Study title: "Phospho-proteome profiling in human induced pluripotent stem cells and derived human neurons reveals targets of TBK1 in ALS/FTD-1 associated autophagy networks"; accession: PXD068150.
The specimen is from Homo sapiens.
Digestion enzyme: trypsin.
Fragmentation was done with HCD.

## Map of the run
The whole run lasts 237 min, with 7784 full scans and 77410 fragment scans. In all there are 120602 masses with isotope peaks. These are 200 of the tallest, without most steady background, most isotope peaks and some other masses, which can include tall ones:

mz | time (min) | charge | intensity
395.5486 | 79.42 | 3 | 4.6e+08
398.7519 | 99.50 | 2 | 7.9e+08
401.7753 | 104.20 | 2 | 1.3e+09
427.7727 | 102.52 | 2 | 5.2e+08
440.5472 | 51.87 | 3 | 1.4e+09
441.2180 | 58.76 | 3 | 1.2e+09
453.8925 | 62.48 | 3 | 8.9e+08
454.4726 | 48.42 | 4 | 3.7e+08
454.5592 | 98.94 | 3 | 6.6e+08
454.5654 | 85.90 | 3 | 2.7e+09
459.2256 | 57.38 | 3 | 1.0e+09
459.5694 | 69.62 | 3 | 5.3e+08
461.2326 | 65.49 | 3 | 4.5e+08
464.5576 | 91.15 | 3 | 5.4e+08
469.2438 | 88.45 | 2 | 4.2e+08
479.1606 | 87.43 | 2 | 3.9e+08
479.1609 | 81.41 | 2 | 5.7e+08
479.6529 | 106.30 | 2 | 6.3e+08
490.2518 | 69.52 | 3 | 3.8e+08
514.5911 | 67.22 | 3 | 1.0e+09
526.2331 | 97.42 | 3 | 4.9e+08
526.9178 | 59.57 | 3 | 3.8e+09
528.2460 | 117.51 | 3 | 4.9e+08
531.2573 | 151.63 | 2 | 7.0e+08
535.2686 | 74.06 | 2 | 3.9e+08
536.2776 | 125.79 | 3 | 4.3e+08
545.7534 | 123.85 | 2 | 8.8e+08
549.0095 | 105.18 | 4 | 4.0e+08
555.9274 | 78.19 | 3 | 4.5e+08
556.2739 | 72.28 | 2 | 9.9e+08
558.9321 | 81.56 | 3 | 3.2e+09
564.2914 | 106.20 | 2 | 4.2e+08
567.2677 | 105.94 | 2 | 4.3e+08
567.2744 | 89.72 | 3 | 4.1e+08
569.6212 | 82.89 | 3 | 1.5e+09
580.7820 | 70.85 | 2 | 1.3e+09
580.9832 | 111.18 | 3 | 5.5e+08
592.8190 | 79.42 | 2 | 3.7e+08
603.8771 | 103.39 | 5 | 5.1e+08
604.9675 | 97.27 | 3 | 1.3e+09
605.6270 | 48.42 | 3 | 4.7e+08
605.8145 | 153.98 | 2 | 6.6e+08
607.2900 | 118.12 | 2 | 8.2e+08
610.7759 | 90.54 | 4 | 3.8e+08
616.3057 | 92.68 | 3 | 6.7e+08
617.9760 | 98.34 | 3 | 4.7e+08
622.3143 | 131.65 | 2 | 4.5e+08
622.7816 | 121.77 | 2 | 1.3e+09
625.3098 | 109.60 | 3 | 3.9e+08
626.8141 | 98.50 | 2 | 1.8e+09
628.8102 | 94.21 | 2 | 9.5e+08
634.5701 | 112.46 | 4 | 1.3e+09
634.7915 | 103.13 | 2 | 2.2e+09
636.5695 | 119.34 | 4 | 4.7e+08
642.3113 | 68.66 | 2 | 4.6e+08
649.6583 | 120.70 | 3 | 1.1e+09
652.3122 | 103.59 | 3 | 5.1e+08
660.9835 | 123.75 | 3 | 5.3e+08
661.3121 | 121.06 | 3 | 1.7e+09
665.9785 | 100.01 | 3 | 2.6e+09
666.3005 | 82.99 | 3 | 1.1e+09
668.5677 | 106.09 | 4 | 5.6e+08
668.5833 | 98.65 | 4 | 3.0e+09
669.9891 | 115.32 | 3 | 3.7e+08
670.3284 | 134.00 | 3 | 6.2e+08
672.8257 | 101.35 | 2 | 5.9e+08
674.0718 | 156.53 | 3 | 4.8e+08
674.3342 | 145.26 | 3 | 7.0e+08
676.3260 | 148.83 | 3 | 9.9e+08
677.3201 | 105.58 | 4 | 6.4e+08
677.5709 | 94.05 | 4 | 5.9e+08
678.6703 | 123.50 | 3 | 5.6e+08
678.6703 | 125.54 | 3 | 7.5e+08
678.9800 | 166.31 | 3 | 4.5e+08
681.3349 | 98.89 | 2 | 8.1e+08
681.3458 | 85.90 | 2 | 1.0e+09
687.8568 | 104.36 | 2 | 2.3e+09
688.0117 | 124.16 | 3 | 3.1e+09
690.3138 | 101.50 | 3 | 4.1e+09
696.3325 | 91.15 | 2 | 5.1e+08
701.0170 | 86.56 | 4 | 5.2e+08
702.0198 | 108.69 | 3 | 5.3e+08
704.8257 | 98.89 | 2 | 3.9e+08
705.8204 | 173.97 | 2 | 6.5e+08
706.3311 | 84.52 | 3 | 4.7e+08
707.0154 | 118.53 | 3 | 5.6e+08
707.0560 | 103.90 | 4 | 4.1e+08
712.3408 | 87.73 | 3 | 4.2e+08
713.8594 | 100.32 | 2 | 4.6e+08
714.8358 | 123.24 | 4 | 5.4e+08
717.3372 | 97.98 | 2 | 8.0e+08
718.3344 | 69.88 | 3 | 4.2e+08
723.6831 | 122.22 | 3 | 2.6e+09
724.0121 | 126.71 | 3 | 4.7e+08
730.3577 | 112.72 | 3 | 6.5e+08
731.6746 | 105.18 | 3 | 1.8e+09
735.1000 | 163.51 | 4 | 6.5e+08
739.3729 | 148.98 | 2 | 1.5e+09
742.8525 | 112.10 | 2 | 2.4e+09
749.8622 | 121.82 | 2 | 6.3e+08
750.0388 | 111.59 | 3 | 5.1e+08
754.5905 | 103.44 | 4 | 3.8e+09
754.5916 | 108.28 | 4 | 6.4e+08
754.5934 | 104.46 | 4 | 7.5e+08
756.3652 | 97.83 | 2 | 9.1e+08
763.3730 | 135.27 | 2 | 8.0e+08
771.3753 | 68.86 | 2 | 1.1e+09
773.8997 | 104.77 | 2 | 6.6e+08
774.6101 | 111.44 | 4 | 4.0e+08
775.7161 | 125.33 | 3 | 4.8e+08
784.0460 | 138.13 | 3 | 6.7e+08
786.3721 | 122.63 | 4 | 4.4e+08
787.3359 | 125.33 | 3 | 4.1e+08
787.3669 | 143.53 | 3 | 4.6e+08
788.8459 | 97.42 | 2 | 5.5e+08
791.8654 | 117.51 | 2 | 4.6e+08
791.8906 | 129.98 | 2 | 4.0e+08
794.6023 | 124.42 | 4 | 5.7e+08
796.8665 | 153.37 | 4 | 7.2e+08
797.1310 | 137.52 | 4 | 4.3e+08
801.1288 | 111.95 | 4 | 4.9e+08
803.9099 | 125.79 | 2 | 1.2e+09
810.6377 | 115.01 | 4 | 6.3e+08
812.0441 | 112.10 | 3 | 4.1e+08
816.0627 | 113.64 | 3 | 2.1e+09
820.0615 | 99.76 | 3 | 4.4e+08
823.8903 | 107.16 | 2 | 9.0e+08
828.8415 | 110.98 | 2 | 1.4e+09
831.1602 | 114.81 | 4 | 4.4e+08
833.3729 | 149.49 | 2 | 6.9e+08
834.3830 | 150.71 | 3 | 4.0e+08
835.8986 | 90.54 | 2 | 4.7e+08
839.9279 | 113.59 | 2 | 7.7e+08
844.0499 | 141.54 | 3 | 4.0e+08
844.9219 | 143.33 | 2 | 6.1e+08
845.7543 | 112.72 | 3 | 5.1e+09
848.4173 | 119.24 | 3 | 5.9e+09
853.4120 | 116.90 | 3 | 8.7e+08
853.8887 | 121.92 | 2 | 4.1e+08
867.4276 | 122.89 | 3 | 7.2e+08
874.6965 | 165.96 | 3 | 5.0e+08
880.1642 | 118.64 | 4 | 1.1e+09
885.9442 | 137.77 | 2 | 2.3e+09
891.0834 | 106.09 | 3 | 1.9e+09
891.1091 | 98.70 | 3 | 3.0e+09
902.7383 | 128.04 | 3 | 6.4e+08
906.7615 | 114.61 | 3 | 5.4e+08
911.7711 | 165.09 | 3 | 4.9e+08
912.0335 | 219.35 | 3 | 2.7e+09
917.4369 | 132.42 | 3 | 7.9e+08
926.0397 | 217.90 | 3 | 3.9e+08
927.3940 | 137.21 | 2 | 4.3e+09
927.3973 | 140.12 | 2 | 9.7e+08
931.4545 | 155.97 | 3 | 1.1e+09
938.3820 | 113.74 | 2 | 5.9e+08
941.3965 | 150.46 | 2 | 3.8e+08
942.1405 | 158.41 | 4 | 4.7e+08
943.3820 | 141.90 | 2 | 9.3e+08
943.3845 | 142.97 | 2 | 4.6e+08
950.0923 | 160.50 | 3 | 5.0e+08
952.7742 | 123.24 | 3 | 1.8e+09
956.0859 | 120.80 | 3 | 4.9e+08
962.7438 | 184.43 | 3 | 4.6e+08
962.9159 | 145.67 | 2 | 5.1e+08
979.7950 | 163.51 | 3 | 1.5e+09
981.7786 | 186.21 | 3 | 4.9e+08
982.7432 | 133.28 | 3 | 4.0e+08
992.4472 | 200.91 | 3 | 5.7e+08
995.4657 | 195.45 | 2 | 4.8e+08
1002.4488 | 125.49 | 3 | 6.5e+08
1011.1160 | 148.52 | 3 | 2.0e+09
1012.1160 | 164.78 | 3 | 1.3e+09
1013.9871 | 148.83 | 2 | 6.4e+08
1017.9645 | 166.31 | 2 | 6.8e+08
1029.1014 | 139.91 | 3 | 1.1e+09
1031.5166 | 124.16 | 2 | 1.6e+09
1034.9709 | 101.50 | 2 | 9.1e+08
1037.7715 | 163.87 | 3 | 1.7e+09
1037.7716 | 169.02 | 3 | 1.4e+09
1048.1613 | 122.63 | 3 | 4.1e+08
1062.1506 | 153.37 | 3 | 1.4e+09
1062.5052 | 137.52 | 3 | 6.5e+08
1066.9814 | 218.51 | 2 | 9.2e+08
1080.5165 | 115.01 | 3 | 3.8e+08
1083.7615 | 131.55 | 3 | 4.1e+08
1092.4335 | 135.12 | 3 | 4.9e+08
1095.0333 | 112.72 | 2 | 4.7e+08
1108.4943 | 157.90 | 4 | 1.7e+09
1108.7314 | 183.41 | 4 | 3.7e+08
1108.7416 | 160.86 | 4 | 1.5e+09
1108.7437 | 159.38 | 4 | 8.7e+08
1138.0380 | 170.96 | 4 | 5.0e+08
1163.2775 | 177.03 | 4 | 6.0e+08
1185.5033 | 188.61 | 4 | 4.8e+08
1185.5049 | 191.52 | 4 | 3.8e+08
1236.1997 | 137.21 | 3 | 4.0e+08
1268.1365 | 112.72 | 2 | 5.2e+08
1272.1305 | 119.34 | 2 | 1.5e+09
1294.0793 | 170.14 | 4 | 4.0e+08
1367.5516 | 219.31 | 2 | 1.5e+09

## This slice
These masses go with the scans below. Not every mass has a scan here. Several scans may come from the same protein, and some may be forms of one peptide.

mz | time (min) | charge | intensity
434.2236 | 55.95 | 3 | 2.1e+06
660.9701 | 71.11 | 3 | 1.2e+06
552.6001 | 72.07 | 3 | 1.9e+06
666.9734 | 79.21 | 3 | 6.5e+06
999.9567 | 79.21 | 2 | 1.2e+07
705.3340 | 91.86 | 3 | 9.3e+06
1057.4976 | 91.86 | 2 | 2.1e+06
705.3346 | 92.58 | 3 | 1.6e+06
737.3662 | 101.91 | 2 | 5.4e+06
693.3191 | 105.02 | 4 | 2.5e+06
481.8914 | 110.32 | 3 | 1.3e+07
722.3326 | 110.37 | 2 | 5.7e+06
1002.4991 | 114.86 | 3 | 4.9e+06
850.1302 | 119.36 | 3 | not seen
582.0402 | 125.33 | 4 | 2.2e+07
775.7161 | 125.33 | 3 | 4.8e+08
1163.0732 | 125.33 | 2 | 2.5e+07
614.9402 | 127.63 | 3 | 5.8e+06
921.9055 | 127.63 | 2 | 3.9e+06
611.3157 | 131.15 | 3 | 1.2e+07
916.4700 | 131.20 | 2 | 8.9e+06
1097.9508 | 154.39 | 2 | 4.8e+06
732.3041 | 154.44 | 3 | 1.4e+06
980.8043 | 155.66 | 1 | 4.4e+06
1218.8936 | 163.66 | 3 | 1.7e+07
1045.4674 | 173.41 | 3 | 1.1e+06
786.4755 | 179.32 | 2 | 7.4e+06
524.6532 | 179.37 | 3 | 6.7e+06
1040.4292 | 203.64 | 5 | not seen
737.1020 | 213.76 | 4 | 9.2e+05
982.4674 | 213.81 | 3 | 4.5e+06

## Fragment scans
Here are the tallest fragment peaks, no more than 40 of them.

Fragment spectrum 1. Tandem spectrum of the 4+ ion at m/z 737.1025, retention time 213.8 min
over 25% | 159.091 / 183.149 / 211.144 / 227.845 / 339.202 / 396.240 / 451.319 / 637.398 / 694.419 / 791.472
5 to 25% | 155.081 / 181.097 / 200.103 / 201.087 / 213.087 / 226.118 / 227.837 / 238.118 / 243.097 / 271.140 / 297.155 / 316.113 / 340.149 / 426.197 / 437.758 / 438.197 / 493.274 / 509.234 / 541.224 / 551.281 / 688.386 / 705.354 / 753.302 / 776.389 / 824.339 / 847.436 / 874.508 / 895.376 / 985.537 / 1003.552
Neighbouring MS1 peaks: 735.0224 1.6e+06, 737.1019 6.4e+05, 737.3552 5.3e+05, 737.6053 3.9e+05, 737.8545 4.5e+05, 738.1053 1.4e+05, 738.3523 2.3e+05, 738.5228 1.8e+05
Putative IDs:
* (+42.01)-AEPLQPDPGAAEDAAAQAVET(+79.97)PGWK(+304.21), 90%
Protein: Heme-binding protein 2 (HEBP2, Q9Y5Z4)
Assigned peaks:
mz,ion
451.319,y1
637.398,y2
694.419,y3
791.472,y4
396.240,y4 2+
243.097,b2
340.149,b3
339.202,y3-NH3 2+
874.508,y5-H3PO4
437.758,y5-H3PO4 2+
1003.552,y6-H3PO4
155.081,int PG
183.149,int PL-CO
200.103,int AQ
201.087,int AE
211.144,int PL
213.087,int PD
226.118,int QP
271.140,int AAQ
297.155,int PGAA
316.113,int AED
426.197,int PGAAE
438.197,int QPDP
509.234,int PDPGAA
541.224,int PGAAED
551.281,int PLQPD
159.091,immonium W

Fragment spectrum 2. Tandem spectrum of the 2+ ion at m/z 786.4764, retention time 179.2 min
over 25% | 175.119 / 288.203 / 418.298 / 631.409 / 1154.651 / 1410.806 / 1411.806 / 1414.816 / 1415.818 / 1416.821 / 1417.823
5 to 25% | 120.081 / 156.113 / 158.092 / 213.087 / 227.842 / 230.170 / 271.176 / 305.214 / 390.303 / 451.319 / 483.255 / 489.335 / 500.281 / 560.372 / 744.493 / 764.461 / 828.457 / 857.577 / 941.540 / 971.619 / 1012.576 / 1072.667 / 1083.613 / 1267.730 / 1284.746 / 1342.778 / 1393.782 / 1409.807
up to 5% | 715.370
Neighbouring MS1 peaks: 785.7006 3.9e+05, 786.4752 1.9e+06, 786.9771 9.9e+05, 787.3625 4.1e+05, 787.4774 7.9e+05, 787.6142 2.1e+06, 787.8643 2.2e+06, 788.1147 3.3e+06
Putative IDs:
* (+304.21)-IAAAILNTPDLR, 99%
Protein: Aspartate aminotransferase, mitochondrial (GOT2, P00505)
Assigned peaks:
mz,ion
175.119,y1
288.203,y2
500.281,y4
715.370,y6
828.457,y7
941.540,y8
1012.576,y9
1083.613,y10
1154.651,y11
418.298,b1
489.335,b2
560.372,b3
631.409,b4
744.493,b5
857.577,b6
971.619,b7
1072.667,b8
1284.746,b10
158.092,y1-NH3
271.176,y2-NH3
483.255,y4-NH3
1267.730,b10-NH3
390.303,a1
213.087,int PD
305.214,tag ion

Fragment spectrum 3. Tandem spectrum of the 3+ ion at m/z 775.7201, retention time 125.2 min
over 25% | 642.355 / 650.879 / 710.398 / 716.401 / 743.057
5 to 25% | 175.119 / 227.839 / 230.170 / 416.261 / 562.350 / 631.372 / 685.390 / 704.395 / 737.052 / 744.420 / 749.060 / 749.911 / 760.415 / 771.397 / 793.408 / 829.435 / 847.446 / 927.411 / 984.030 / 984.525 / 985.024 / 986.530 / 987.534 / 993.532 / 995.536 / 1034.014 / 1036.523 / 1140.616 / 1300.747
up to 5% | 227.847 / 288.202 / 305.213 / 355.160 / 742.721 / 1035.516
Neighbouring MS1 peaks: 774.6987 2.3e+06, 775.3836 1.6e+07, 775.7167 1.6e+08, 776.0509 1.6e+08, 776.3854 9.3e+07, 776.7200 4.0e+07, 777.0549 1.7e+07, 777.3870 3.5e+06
Putative IDs:
* (+42.01)-SK(+304.21)S(+79.97)ES(+79.97)PK(+304.21)EPEQLR, 95%
Protein: Heterogeneous nuclear ribonucleoprotein A1 (HNRNPA1, P09651) (or a close relative)
Assigned peaks:
mz,ion
175.119,y1
288.202,y2
416.261,y3
642.355,y5
771.397,y6
1300.747,y8
650.879,y8 2+
562.350,b2
685.390,y9-H3PO4 2+
749.911,y10-H3PO4 2+
631.372,b3-H3PO4
760.415,b4-H3PO4
927.411,b5-H3PO4
793.408,b8-H3PO4 2+
743.057,prec-H3PO4 3+
355.160,int PEQ
305.213,tag ion

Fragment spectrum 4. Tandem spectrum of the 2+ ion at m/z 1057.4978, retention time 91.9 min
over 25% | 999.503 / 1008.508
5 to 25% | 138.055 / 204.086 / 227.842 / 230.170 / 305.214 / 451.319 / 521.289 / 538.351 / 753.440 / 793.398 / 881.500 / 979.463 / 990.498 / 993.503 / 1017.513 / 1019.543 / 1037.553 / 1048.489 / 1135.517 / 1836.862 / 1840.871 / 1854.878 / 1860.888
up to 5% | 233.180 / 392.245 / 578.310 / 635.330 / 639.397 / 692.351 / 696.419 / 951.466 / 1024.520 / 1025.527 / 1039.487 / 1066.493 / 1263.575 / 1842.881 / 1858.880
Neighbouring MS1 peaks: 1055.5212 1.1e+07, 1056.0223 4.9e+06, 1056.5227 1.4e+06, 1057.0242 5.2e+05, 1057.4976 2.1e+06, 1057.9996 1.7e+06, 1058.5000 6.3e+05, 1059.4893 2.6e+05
Putative IDs:
* (+304.21)-SEGGGTGESS(+79.97)QGGTSK(+304.21), 85%
* (+304.21)-SEGGGTGES(+79.97)SQGGTSK(+304.21), 10%
The site of the modification is ambiguous.
Protein: Speckle targeted PIP5K1A-regulated poly(A) polymerase (TUT1, Q9H6E5)
Assigned peaks under the best match:
mz,ion
451.319,y1
538.351,y2
639.397,y3
696.419,y4
753.440,y5
881.500,y6
1048.489,y7
392.245,b1
521.289,b2
578.310,b3
635.330,b4
692.351,b5
793.398,b6
979.463,b8
1066.493,b9
1037.553,y8-H3PO4
1263.575,b11-H3PO4
951.466,a8
1008.508,prec-H3PO4 2+
305.214,tag ion

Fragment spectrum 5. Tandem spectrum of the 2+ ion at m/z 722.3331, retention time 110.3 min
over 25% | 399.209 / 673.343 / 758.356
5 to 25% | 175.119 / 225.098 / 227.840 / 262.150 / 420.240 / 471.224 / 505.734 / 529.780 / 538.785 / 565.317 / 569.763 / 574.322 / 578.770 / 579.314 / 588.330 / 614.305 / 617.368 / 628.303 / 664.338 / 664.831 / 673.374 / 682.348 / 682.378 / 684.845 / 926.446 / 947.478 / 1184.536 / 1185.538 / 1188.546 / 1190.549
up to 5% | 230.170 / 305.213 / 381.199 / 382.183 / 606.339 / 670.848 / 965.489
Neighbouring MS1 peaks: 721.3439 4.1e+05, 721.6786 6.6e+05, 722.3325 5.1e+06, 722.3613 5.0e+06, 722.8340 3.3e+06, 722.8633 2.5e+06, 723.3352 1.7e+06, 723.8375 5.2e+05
Putative IDs:
* (+304.21)-DVS(+79.97)PFDHSR, 99%
Protein: Tyrosine-protein phosphatase non-receptor type 1 (PTPN1, P18031)
Assigned peaks:
mz,ion
175.119,y1
262.150,y2
399.209,y3
758.356,y6
420.240,b1
381.199,y3-H2O
382.183,y3-NH3
926.446,y8-H3PO4
588.330,b3-H3PO4
947.478,b6-H3PO4
673.343,prec-H3PO4 2+
225.098,int HS
305.213,tag ion

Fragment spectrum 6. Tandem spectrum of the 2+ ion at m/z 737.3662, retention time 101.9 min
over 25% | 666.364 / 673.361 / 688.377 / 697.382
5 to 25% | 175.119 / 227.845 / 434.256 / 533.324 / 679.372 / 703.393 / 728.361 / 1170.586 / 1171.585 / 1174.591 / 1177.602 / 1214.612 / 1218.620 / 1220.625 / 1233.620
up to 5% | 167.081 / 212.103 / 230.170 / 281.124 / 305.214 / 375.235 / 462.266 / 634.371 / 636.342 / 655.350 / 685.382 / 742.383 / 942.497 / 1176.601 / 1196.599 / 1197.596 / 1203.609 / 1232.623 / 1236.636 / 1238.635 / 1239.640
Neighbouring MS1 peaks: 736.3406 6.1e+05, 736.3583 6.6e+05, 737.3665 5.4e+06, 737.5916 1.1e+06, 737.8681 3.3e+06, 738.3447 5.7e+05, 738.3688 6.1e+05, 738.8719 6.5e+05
Putative IDs:
* (+304.21)-EVTS(+79.97)PNSTVR, 99%
Protein: Transformation/transcription domain-associated protein (TRRAP, Q9Y4A5)
Assigned peaks:
mz,ion
175.119,y1
375.235,y3
462.266,y4
673.361,y6
434.256,b1
533.324,b2
634.371,b3
655.350,y6-H2O
742.383,y7-H3PO4
942.497,y9-H3PO4
703.393,b4-H3PO4
688.377,prec-H3PO4 2+
728.361,prec-H2O 2+
212.103,int PN
305.214,tag ion

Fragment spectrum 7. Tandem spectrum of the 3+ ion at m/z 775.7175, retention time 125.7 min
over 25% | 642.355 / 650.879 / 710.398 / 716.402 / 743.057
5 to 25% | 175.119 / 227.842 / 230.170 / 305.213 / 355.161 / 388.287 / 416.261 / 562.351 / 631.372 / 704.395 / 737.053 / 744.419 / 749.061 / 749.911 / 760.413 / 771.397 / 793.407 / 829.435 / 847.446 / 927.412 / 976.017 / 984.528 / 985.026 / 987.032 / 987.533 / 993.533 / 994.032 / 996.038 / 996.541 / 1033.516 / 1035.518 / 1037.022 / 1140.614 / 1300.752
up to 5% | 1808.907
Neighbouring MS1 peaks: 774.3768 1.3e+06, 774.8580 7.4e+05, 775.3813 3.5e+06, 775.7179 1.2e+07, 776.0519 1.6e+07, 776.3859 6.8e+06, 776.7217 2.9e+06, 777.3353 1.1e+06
The same precursor as scan 3. Shared peaks include scan 3's b2, y1, y3, y5, y6, y8 and y8 2+.
Putative IDs:
* (+42.01)-SK(+304.21)S(+79.97)ES(+79.97)PK(+304.21)EPEQLR, 95%
Protein: Heterogeneous nuclear ribonucleoprotein A1 (HNRNPA1, P09651) (or a close relative)
Assigned peaks:
mz,ion
175.119,y1
416.261,y3
642.355,y5
771.397,y6
1300.752,y8
650.879,y8 2+
562.351,b2
749.911,y10-H3PO4 2+
631.372,b3-H3PO4
760.413,b4-H3PO4
927.412,b5-H3PO4
793.407,b8-H3PO4 2+
743.057,prec-H3PO4 3+
355.161,int PEQ
305.213,tag ion

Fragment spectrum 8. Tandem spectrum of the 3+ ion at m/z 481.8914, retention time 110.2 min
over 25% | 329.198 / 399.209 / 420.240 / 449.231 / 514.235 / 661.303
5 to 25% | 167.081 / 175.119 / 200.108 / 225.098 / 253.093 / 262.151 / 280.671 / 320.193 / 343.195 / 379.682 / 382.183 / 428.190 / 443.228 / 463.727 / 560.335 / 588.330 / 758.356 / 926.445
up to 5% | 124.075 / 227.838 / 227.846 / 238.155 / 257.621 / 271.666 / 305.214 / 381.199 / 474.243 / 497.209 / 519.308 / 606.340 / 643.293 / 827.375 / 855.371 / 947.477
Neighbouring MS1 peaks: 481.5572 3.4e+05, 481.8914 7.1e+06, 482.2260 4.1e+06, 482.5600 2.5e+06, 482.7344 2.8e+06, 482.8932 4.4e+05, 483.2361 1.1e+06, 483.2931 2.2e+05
The same neutral mass as scan 5, in a different charge state and at about the same time. The peaks in common include that scan's b1, y1, y2, y3 and y6.
Putative IDs:
* (+304.21)-DVS(+79.97)PFDHSR, 99%
Protein: Tyrosine-protein phosphatase non-receptor type 1 (PTPN1, P18031)
Assigned peaks:
mz,ion
175.119,y1
262.151,y2
399.209,y3
200.108,y3 2+
514.235,y4
257.621,y4 2+
661.303,y5
758.356,y6
379.682,y6 2+
420.240,b1
519.308,b2
381.199,y3-H2O
382.183,y3-NH3
497.209,y4-NH3
643.293,y5-H2O
827.375,y7-H3PO4
926.445,y8-H3PO4
463.727,y8-H3PO4 2+
588.330,b3-H3PO4
947.477,b6-H3PO4
449.231,prec-H3PO4 3+
225.098,int HS
253.093,int DH
305.214,tag ion

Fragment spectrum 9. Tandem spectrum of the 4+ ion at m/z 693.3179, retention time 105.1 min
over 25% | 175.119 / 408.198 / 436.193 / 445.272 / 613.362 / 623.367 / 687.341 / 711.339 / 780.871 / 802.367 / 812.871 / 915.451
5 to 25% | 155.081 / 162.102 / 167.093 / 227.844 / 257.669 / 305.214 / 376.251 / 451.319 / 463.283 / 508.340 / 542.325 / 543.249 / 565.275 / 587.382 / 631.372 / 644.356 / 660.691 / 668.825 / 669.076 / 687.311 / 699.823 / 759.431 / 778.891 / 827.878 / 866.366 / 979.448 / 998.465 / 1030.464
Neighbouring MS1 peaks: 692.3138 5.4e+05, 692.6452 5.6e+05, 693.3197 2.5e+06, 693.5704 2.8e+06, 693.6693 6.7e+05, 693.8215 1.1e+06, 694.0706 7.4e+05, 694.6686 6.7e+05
Putative IDs:
* (+304.21)-AS(+79.97)PAPGSGHPEGPGAHLDM(+15.99)NSLDR, 90%
Protein: Mitochondrial import receptor subunit TOM70 (TOMM70, O94826)
Assigned peaks:
mz,ion
175.119,y1
866.366,y7
979.448,y8
699.823,y13 2+
812.871,y15 2+
1030.464,y20 2+
687.311,y20 3+
376.251,b1
543.249,b2
711.339,b4
827.878,b15 2+
687.341,y6-CH4SO
802.367,y7-CH4SO
915.451,y8-CH4SO
780.871,y15-CH4SO 2+
998.465,y20-CH4SO 2+
445.272,b2-H3PO4
542.325,b3-H3PO4
613.362,b4-H3PO4
778.891,b15-H3PO4 2+
668.825,prec-H3PO4 4+
155.081,int PG
436.193,int PGSGH
305.214,tag ion
669.076,prec-H3PO4 4+ isotope

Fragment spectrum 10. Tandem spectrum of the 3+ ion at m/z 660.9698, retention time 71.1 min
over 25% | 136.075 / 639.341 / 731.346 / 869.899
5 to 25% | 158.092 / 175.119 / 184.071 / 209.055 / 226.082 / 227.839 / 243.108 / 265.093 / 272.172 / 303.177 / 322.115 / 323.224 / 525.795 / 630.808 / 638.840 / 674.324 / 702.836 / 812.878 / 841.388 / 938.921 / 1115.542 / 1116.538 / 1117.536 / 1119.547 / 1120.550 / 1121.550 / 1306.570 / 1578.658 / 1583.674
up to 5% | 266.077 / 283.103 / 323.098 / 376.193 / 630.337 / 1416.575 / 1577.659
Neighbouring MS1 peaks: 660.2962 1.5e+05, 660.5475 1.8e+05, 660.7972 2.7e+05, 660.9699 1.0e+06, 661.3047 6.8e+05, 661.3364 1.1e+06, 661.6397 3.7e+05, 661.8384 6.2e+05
Putative IDs:
* (+304.21)-NQGGYGGSSSSSS(-18.01)YGSGR, 5%
* (+304.21)-NQGGYGGSSS(-18.01)SSSYGSGR, 5%
* (+304.21)-NQGGYGGS(-18.01)SSSSSYGSGR, 5%
* (+304.21)-NQGGYGGSS(-18.01)SSSSYGSGR, 5%
* something else, 80%
The site of the modification is ambiguous.
Protein: Heterogeneous nuclear ribonucleoprotein A1 (HNRNPA1, P09651) (or a close relative), if the peptide is right
Assigned peaks under the best match:
mz,ion
175.119,y1
376.193,y4
158.092,y1-NH3
1416.575,y16-H2O
136.075,immonium Y

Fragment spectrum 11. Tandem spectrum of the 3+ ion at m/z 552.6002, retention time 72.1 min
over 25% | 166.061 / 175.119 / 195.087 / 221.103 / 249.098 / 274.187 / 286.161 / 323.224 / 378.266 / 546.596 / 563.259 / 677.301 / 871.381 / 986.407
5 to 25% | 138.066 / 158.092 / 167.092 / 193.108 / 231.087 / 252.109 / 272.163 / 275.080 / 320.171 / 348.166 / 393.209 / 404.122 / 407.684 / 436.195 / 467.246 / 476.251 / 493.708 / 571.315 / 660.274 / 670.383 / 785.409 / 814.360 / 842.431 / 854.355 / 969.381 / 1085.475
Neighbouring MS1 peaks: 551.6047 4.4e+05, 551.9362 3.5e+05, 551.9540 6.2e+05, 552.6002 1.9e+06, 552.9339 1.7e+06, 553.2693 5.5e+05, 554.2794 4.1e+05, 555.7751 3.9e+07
Putative IDs: none found

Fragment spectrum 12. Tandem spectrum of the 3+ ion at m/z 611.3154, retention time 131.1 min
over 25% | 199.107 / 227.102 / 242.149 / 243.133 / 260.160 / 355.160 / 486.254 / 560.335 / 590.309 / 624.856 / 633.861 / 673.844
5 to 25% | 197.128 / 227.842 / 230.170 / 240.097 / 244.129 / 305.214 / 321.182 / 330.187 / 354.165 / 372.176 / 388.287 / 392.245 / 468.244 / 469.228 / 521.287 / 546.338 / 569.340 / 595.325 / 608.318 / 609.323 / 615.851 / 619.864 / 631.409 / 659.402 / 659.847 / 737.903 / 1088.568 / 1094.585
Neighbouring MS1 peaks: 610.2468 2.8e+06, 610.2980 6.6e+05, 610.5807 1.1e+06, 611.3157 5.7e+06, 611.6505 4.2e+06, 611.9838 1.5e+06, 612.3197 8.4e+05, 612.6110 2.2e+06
Putative IDs:
* (+304.21)-SES(+79.97)PK(+304.21)EPEQL, 99%
Protein: Heterogeneous nuclear ribonucleoprotein A1 (HNRNPA1, P09651) (or a close relative)
Assigned peaks:
mz,ion
260.160,y2
486.254,y4
392.245,b1
521.287,b2
609.323,b5 2+
673.844,b6 2+
242.149,y2-H2O
243.133,y2-NH3
372.176,y3-NH3
468.244,y4-H2O
469.228,y4-NH3
590.309,b3-H3PO4
560.335,b5-H3PO4 2+
624.856,b6-H3PO4 2+
737.903,b8-H3PO4 2+
199.107,int EP-CO
227.102,int EP
355.160,int PEQ
659.402,int PK(+304.21)E
305.214,tag ion

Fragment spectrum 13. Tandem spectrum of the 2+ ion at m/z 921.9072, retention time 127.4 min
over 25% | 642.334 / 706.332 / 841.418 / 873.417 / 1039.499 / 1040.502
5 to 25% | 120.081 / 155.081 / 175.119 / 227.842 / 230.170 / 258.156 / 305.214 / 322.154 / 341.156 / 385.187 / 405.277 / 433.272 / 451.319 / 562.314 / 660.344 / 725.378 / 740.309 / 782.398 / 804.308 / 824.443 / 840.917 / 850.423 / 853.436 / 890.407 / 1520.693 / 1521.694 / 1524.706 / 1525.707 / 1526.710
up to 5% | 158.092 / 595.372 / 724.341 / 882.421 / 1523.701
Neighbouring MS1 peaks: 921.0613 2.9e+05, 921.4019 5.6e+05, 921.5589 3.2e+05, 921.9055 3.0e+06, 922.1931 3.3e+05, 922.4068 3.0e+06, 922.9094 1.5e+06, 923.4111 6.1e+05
Putative IDs:
* (+304.21)-QEYGAADPGFT(+79.97)M(+15.99)R, 99%
Protein: Leucine-rich repeat and calponin homology domain-containing protein 2 (LRCH2, Q5VUJ6)
Assigned peaks:
mz,ion
175.119,y1
322.154,y2
804.308,y6
433.272,b1
562.314,b2
725.378,b3
782.398,b4
853.436,b5
1039.499,b7
158.092,y1-NH3
258.156,y2-CH4SO
706.332,y6-H3PO4
740.309,y6-CH4SO
405.277,a1
120.081,immonium F
305.214,tag ion
1040.502,b7 isotope

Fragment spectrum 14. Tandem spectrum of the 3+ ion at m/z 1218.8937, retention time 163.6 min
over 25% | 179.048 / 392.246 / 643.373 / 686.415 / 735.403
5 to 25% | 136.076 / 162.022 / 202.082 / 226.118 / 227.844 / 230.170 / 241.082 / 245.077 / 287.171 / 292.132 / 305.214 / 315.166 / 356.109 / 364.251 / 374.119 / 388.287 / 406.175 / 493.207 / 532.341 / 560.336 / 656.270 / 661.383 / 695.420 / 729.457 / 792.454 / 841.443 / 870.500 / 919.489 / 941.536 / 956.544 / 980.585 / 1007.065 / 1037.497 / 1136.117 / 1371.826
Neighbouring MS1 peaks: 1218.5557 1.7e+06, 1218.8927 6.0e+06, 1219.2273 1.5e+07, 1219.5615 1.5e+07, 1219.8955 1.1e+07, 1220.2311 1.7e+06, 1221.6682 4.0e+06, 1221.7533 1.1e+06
Putative IDs:
* (+304.21)-SPAT(+79.97)PQAK(+304.21)PDGVTATAADEEEDEYSGGLC(+57.02), 99%
Protein: Gamma-soluble NSF attachment protein (NAPG, Q99747)
Assigned peaks:
mz,ion
179.048,y1
292.132,y2
406.175,y4
493.207,y5
656.270,y6
392.246,b1
560.336,b3
1037.497,b7
735.403,b8 2+
841.443,b10 2+
919.489,b12 2+
643.373,b4-H3PO4
1371.826,b8-H3PO4
686.415,b8-H3PO4 2+
792.454,b10-H3PO4 2+
870.500,b12-H3PO4 2+
956.544,b14-H3PO4 2+
1007.065,b15-H3PO4 2+
364.251,a1
532.341,a3
202.082,int SGG
226.118,int PQ
245.077,int DE
315.166,int ATAA
356.109,int DEE-H2O
374.119,int DEE
729.457,int PQAK(+304.21)
941.536,int PQAK(+304.21)PD
136.076,immonium Y
305.214,tag ion

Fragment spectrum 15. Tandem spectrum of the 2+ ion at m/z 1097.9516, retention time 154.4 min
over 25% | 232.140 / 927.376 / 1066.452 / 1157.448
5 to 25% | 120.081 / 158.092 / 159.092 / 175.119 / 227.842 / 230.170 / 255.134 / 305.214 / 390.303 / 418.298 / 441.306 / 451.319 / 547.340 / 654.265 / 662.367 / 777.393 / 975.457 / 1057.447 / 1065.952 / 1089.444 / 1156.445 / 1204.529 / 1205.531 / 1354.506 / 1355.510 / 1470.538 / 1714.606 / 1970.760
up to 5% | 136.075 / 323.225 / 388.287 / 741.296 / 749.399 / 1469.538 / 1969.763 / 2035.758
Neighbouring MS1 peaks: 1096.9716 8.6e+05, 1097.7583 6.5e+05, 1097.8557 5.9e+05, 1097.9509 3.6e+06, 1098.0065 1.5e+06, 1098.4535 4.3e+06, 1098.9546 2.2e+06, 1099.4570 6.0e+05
Putative IDs:
* (+304.21)-IEDDM(+15.99)DGGDWSFC(+57.02)DGR, 99%
Protein: Integrin alpha-6 (ITGA6, P23229)
Assigned peaks:
mz,ion
175.119,y1
232.140,y2
654.265,y5
741.296,y6
927.376,y7
1156.445,y10
418.298,b1
547.340,b2
662.367,b3
777.393,b4
158.092,y1-NH3
1354.506,y12-CH4SO
1469.538,y13-CH4SO
975.457,b6-CH4SO
1204.529,b9-CH4SO
390.303,a1
749.399,a4
1065.952,prec-CH4SO 2+
1089.444,prec-NH3 2+
120.081,immonium F
159.092,immonium W
305.214,tag ion
1157.448,y10 isotope
1205.531,b9-CH4SO isotope

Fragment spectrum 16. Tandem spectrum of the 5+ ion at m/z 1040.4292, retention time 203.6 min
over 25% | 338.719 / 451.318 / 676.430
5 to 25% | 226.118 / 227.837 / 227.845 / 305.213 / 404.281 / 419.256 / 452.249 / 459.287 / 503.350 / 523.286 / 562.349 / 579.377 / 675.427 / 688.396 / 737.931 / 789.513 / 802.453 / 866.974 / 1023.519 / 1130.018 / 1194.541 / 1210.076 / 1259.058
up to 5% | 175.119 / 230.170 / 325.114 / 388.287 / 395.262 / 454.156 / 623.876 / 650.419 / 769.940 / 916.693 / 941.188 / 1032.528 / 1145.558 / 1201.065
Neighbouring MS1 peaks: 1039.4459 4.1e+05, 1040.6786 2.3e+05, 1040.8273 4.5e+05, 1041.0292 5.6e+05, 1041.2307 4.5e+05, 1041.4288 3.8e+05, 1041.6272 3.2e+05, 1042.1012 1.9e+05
Putative IDs: no confident match

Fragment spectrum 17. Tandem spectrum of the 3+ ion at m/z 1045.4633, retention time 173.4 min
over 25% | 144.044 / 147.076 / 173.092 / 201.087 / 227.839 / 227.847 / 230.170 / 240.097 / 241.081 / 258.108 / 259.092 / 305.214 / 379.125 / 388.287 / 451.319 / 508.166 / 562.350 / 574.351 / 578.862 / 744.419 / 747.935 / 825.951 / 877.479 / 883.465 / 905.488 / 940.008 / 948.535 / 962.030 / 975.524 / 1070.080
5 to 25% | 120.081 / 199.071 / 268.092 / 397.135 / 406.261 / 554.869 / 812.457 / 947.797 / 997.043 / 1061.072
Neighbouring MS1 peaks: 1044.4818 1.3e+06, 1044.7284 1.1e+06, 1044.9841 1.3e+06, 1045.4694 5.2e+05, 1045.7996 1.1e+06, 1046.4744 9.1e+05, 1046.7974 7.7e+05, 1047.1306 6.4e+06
Putative IDs: no reliable match

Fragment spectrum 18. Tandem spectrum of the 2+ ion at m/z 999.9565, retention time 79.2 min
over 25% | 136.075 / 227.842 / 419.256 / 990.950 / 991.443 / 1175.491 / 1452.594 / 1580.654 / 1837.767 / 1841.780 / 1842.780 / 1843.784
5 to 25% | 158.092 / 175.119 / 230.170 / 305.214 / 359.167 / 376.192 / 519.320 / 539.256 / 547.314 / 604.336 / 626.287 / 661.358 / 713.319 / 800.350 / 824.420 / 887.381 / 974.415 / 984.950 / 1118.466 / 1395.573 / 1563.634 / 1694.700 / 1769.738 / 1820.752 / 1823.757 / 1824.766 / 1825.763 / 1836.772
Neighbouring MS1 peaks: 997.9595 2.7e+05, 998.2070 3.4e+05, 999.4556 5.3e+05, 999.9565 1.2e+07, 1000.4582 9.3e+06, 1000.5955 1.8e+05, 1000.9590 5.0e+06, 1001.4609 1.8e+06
Putative IDs:
* (+304.21)-NQGGYGGSSSSSSYGSGR, 99%
Protein: Heterogeneous nuclear ribonucleoprotein A1 (HNRNPA1, P09651) (or a close relative)
Assigned peaks:
mz,ion
175.119,y1
376.192,y4
539.256,y5
626.287,y6
713.319,y7
800.350,y8
887.381,y9
974.415,y10
1118.466,y12
1175.491,y13
1395.573,y15
1452.594,y16
1580.654,y17
419.256,b1
547.314,b2
604.336,b3
661.358,b4
824.420,b5
158.092,y1-NH3
359.167,y4-NH3
1563.634,y17-NH3
519.320,a2
990.950,prec-H2O 2+
991.443,prec-NH3 2+
136.075,immonium Y
305.214,tag ion

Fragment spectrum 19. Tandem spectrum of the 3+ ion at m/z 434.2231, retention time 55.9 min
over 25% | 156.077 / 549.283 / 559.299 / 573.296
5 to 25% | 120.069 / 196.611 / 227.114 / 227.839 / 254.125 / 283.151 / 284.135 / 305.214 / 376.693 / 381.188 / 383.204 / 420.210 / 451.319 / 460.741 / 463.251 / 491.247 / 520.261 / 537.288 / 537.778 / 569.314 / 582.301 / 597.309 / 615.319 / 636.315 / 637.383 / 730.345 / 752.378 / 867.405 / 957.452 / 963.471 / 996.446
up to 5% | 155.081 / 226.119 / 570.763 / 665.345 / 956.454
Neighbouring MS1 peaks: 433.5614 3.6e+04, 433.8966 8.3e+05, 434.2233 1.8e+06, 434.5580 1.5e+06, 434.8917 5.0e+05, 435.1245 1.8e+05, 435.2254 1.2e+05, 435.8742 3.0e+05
Putative IDs:
* (+304.21)-EDSQRPGAH, 99%
Protein: Heterogeneous nuclear ribonucleoprotein A1 (HNRNPA1, P09651) (or a close relative)
Assigned peaks:
mz,ion
156.077,y1
227.114,y2
284.135,y3
381.188,y4
537.288,y5
665.345,y6
752.378,y7
376.693,y7 2+
867.405,y8
549.283,b2
636.315,b3
460.741,b5 2+
537.778,b7 2+
573.296,b8 2+
520.261,y5-NH3
155.081,int PG
226.119,int PGA
305.214,tag ion

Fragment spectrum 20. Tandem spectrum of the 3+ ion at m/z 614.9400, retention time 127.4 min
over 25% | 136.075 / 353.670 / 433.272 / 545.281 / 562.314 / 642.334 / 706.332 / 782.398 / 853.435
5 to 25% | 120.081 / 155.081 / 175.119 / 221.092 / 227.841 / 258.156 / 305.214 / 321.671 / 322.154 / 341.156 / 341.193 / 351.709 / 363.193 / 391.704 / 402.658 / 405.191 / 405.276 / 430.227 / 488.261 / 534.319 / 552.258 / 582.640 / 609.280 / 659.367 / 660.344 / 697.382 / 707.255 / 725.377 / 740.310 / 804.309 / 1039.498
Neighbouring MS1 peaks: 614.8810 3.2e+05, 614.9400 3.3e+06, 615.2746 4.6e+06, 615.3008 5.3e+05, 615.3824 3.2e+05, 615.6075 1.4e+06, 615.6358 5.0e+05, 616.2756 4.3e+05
The same neutral mass as scan 13, in a different charge state and at about the same time. The peaks in common include scan 13's b2, b3, b4, b5, b7, y1, y2 and y6.
Putative IDs:
* (+304.21)-QEYGAADPGFT(+79.97)M(+15.99)R, 99%
Protein: Leucine-rich repeat and calponin homology domain-containing protein 2 (LRCH2, Q5VUJ6)
Assigned peaks:
mz,ion
175.119,y1
322.154,y2
707.255,y5
804.309,y6
402.658,y6 2+
433.272,b1
562.314,b2
725.377,b3
782.398,b4
853.435,b5
1039.498,b7
258.156,y2-CH4SO
405.191,y3-H3PO4
552.258,y4-H3PO4
609.280,y5-H3PO4
706.332,y6-H3PO4
740.310,y6-CH4SO
353.670,y6-H3PO4 2+
405.276,a1
534.319,a2
697.382,a3
155.081,int PG
221.092,int YG
120.081,immonium F
136.075,immonium Y
305.214,tag ion

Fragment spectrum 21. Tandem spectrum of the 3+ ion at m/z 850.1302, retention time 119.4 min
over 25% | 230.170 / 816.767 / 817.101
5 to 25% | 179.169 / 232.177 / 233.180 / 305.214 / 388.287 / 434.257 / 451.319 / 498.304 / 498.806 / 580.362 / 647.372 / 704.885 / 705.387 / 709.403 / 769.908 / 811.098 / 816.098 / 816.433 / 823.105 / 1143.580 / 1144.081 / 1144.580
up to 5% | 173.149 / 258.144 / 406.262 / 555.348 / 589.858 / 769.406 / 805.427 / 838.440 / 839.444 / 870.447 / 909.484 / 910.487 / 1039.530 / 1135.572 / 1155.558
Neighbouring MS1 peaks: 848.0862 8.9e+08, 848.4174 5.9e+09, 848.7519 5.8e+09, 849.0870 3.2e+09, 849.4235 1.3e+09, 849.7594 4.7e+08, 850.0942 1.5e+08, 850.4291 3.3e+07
Putative IDs:
* (+304.21)-TVWLGC(+57.02)PEK(+304.21)C(+57.02)EEK(+304.21), 55%
* something else, 45%
Protein: Probable phospholipid-transporting ATPase IIB (ATP9B, O43861), if the peptide is right
Assigned peaks:
mz,ion
451.319,y1
580.362,y2
709.403,y3
406.262,b1
305.214,tag ion

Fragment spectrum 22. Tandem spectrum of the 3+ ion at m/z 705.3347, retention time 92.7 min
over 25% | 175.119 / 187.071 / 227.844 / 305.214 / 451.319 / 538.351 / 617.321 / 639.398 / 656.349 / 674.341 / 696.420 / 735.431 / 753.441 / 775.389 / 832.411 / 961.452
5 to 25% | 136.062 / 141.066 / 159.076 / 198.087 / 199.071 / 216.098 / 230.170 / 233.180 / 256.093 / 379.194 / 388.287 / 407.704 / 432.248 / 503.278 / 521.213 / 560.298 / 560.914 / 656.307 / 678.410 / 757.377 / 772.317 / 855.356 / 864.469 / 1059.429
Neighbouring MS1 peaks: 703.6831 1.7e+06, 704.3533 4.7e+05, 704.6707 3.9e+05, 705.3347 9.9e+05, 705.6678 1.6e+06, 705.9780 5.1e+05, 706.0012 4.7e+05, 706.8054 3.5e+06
Same neutral mass as scan 4, at another charge. A modification may sit on another residue here, which would move the fragments between the two sites. The peaks in common include scan 4's y1, y2, y3, y4 and y5.
Putative IDs:
* (+304.21)-S(+79.97)EGGGTGESSQGGTSK(+304.21), 99%
Protein: Speckle targeted PIP5K1A-regulated poly(A) polymerase (TUT1, Q9H6E5)
Assigned peaks:
mz,ion
451.319,y1
538.351,y2
639.398,y3
696.420,y4
753.441,y5
757.377,y14 2+
772.317,b5
1059.429,b8
678.410,y4-H2O
735.431,y5-H2O
864.469,y6-NH3
432.248,y6-H2O 2+
503.278,b2-H3PO4
560.298,b3-H3PO4
617.321,b4-H3PO4
674.341,b5-H3PO4
775.389,b6-H3PO4
855.356,b6-H2O
832.411,b7-H3PO4
961.452,b8-H3PO4
141.066,int GT-H2O
159.076,int GT
187.071,int EG
198.087,int SQ-H2O
216.098,int SQ
305.214,tag ion

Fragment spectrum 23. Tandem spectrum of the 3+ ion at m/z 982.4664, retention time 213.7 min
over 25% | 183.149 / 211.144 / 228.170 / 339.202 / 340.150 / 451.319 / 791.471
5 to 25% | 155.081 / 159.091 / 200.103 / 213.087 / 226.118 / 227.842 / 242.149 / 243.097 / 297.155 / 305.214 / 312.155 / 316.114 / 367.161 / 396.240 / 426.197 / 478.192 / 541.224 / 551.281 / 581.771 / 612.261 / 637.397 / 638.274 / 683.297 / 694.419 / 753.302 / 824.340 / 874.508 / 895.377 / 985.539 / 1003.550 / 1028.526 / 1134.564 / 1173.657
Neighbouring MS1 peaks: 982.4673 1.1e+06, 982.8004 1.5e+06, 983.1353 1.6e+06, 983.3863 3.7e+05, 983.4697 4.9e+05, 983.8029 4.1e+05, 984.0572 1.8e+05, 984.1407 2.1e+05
Same neutral mass as scan 1, at another charge and at about the same time. The peaks in common include that scan's b2, b3, y1, y2, y3, y4 and y4 2+.
Putative IDs:
* (+42.01)-AEPLQPDPGAAEDAAAQAVET(+79.97)PGWK(+304.21), 90%
Protein: Heme-binding protein 2 (HEBP2, Q9Y5Z4)
Assigned peaks:
mz,ion
451.319,y1
637.397,y2
694.419,y3
791.471,y4
396.240,y4 2+
243.097,b2
340.150,b3
339.202,y3-NH3 2+
874.508,y5-H3PO4
1003.550,y6-H3PO4
1173.657,y8-H3PO4
312.155,a3
155.081,int PG
183.149,int PL-CO
200.103,int AQ
211.144,int PL
213.087,int PD
226.118,int QP
242.149,int LQ
297.155,int PGAA
316.114,int AED
367.161,int PDPG
426.197,int PGAAE
541.224,int PGAAED
551.281,int PLQPD
159.091,immonium W
305.214,tag ion

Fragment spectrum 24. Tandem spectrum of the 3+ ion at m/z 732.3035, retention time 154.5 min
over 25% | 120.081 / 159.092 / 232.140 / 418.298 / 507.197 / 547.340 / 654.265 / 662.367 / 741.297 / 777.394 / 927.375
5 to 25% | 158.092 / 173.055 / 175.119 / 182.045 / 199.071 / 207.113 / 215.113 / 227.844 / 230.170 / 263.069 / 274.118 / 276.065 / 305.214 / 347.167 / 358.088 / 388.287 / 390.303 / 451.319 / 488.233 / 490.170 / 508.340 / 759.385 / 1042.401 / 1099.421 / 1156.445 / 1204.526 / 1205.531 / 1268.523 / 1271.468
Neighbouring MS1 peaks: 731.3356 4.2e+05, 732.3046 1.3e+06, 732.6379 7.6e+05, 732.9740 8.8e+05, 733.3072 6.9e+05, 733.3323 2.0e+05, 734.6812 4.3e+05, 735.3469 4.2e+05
Same neutral mass as scan 15, in a different charge state and at about the same time. Shared peaks include scan 15's b3, b4, y1, y2, y5, y6, y7 and y10.
Putative IDs:
* (+304.21)-IEDDM(+15.99)DGGDWSFC(+57.02)DGR, 99%
Protein: Integrin alpha-6 (ITGA6, P23229)
Assigned peaks:
mz,ion
175.119,y1
232.140,y2
347.167,y3
507.197,y4
654.265,y5
741.297,y6
927.375,y7
1042.401,y8
1099.421,y9
1156.445,y10
1271.468,y11
418.298,b1
547.340,b2
662.367,b3
777.394,b4
1268.523,b9
158.092,y1-NH3
215.113,y2-NH3
490.170,y4-NH3
759.385,b4-H2O
1204.526,b9-CH4SO
390.303,a1
173.055,int DG
263.069,int DM(+15.99)
274.118,int WS
276.065,int C(+57.02)D
120.081,immonium F
159.092,immonium W
305.214,tag ion
1205.531,b9-CH4SO isotope

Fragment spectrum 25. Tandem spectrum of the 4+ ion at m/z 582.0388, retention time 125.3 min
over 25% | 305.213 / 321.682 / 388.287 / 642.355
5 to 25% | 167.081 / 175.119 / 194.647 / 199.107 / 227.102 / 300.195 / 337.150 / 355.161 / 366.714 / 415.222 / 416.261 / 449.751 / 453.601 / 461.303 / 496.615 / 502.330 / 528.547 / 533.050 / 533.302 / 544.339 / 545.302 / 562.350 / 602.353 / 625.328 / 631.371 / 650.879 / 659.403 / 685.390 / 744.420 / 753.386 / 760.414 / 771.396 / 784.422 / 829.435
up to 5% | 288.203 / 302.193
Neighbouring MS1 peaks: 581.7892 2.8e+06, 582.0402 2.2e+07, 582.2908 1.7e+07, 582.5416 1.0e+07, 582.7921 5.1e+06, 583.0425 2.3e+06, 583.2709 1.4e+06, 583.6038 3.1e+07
Same neutral mass as scan 7, in a different charge state and at about the same time. Shared peaks include that scan's b2, y1, y3, y5, y6 and y8 2+.
Putative IDs:
* (+42.01)-SK(+304.21)S(+79.97)ES(+79.97)PK(+304.21)EPEQLR, 90%
* (+42.01)-S(+79.97)K(+304.21)SES(+79.97)PK(+304.21)EPEQLR, 5%
The site of the modification is ambiguous.
Protein: Heterogeneous nuclear ribonucleoprotein A1 (HNRNPA1, P09651) (or a close relative)
Assigned peaks under the best match:
mz,ion
175.119,y1
288.203,y2
416.261,y3
545.302,y4
642.355,y5
321.682,y5 2+
771.396,y6
602.353,y7 2+
650.879,y8 2+
562.350,b2
625.328,y5-NH3
753.386,y6-H2O
685.390,y9-H3PO4 2+
544.339,b2-H2O
631.371,b3-H3PO4
760.414,b4-H3PO4
199.107,int EP-CO
227.102,int EP
337.150,int PEQ-H2O
355.161,int PEQ
659.403,int PK(+304.21)E
305.213,tag ion

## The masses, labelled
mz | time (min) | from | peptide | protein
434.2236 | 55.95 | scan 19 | (+304.21)-EDSQRPGAH | HNRNPA1 (or a close relative)
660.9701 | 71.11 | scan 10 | (+304.21)-NQGGYGGSSSSSS(-18.01)YGSGR (only a guess) | HNRNPA1 (or a close relative), if the peptide is right
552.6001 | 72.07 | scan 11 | not assigned | -
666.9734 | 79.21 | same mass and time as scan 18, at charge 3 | (+304.21)-NQGGYGGSSSSSSYGSGR | HNRNPA1 (or a close relative)
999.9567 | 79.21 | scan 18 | (+304.21)-NQGGYGGSSSSSSYGSGR | HNRNPA1 (or a close relative)
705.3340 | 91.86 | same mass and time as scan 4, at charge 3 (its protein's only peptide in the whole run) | (+304.21)-SEGGGTGESS(+79.97)QGGTSK(+304.21) (site uncertain) | TUT1 (rests on one peptide)
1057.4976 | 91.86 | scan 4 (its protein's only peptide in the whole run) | (+304.21)-SEGGGTGESS(+79.97)QGGTSK(+304.21) (site uncertain) | TUT1 (rests on one peptide)
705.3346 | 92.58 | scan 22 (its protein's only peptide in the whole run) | (+304.21)-S(+79.97)EGGGTGESSQGGTSK(+304.21) | TUT1 (rests on one peptide)
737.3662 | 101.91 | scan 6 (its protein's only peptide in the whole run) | (+304.21)-EVTS(+79.97)PNSTVR | TRRAP (rests on one peptide)
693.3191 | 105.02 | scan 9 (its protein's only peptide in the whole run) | (+304.21)-AS(+79.97)PAPGSGHPEGPGAHLDM(+15.99)NSLDR | TOMM70 (rests on one peptide)
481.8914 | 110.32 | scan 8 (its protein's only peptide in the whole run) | (+304.21)-DVS(+79.97)PFDHSR | PTPN1 (rests on one peptide)
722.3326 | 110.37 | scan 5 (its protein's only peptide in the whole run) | (+304.21)-DVS(+79.97)PFDHSR | PTPN1 (rests on one peptide)
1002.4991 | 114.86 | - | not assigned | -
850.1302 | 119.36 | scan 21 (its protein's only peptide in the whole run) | (+304.21)-TVWLGC(+57.02)PEK(+304.21)C(+57.02)EEK(+304.21) (uncertain) | ATP9B, if the peptide is right (rests on one peptide)
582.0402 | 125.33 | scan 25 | (+42.01)-SK(+304.21)S(+79.97)ES(+79.97)PK(+304.21)EPEQLR (site uncertain) | HNRNPA1 (or a close relative)
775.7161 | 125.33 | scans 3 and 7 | (+42.01)-SK(+304.21)S(+79.97)ES(+79.97)PK(+304.21)EPEQLR | HNRNPA1 (or a close relative)
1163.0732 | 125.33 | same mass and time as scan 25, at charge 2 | (+42.01)-SK(+304.21)S(+79.97)ES(+79.97)PK(+304.21)EPEQLR (site uncertain) | HNRNPA1 (or a close relative)
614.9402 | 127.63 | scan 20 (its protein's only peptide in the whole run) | (+304.21)-QEYGAADPGFT(+79.97)M(+15.99)R | LRCH2 (rests on one peptide)
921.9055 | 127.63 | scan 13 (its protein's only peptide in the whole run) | (+304.21)-QEYGAADPGFT(+79.97)M(+15.99)R | LRCH2 (rests on one peptide)
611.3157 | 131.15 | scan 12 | (+304.21)-SES(+79.97)PK(+304.21)EPEQL | HNRNPA1 (or a close relative)
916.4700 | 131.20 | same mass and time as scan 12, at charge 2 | (+304.21)-SES(+79.97)PK(+304.21)EPEQL | HNRNPA1 (or a close relative)
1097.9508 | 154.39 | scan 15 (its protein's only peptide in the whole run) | (+304.21)-IEDDM(+15.99)DGGDWSFC(+57.02)DGR | ITGA6 (rests on one peptide)
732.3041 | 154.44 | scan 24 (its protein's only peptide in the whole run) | (+304.21)-IEDDM(+15.99)DGGDWSFC(+57.02)DGR | ITGA6 (rests on one peptide)
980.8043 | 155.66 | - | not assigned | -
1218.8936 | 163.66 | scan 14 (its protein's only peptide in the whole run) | (+304.21)-SPAT(+79.97)PQAK(+304.21)PDGVTATAADEEEDEYSGGLC(+57.02) | NAPG (rests on one peptide)
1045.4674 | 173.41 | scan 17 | not assigned | -
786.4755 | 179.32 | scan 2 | (+304.21)-IAAAILNTPDLR | GOT2
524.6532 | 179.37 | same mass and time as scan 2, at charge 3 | (+304.21)-IAAAILNTPDLR | GOT2
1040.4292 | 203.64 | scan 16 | not assigned | -
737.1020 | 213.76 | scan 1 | (+42.01)-AEPLQPDPGAAEDAAAQAVET(+79.97)PGWK(+304.21) | HEBP2
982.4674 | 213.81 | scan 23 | (+42.01)-AEPLQPDPGAAEDAAAQAVET(+79.97)PGWK(+304.21) | HEBP2

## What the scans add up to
- Scans 3, 7, 12, 18, 19 and 25: 4 peptides of Heterogeneous nuclear ribonucleoprotein A1 (HNRNPA1, P09651). These scans cover residues 2-14, 93-101 and 353-370 of its 372 residues. Each could also come from a close relative. Scan 10 may belong here too.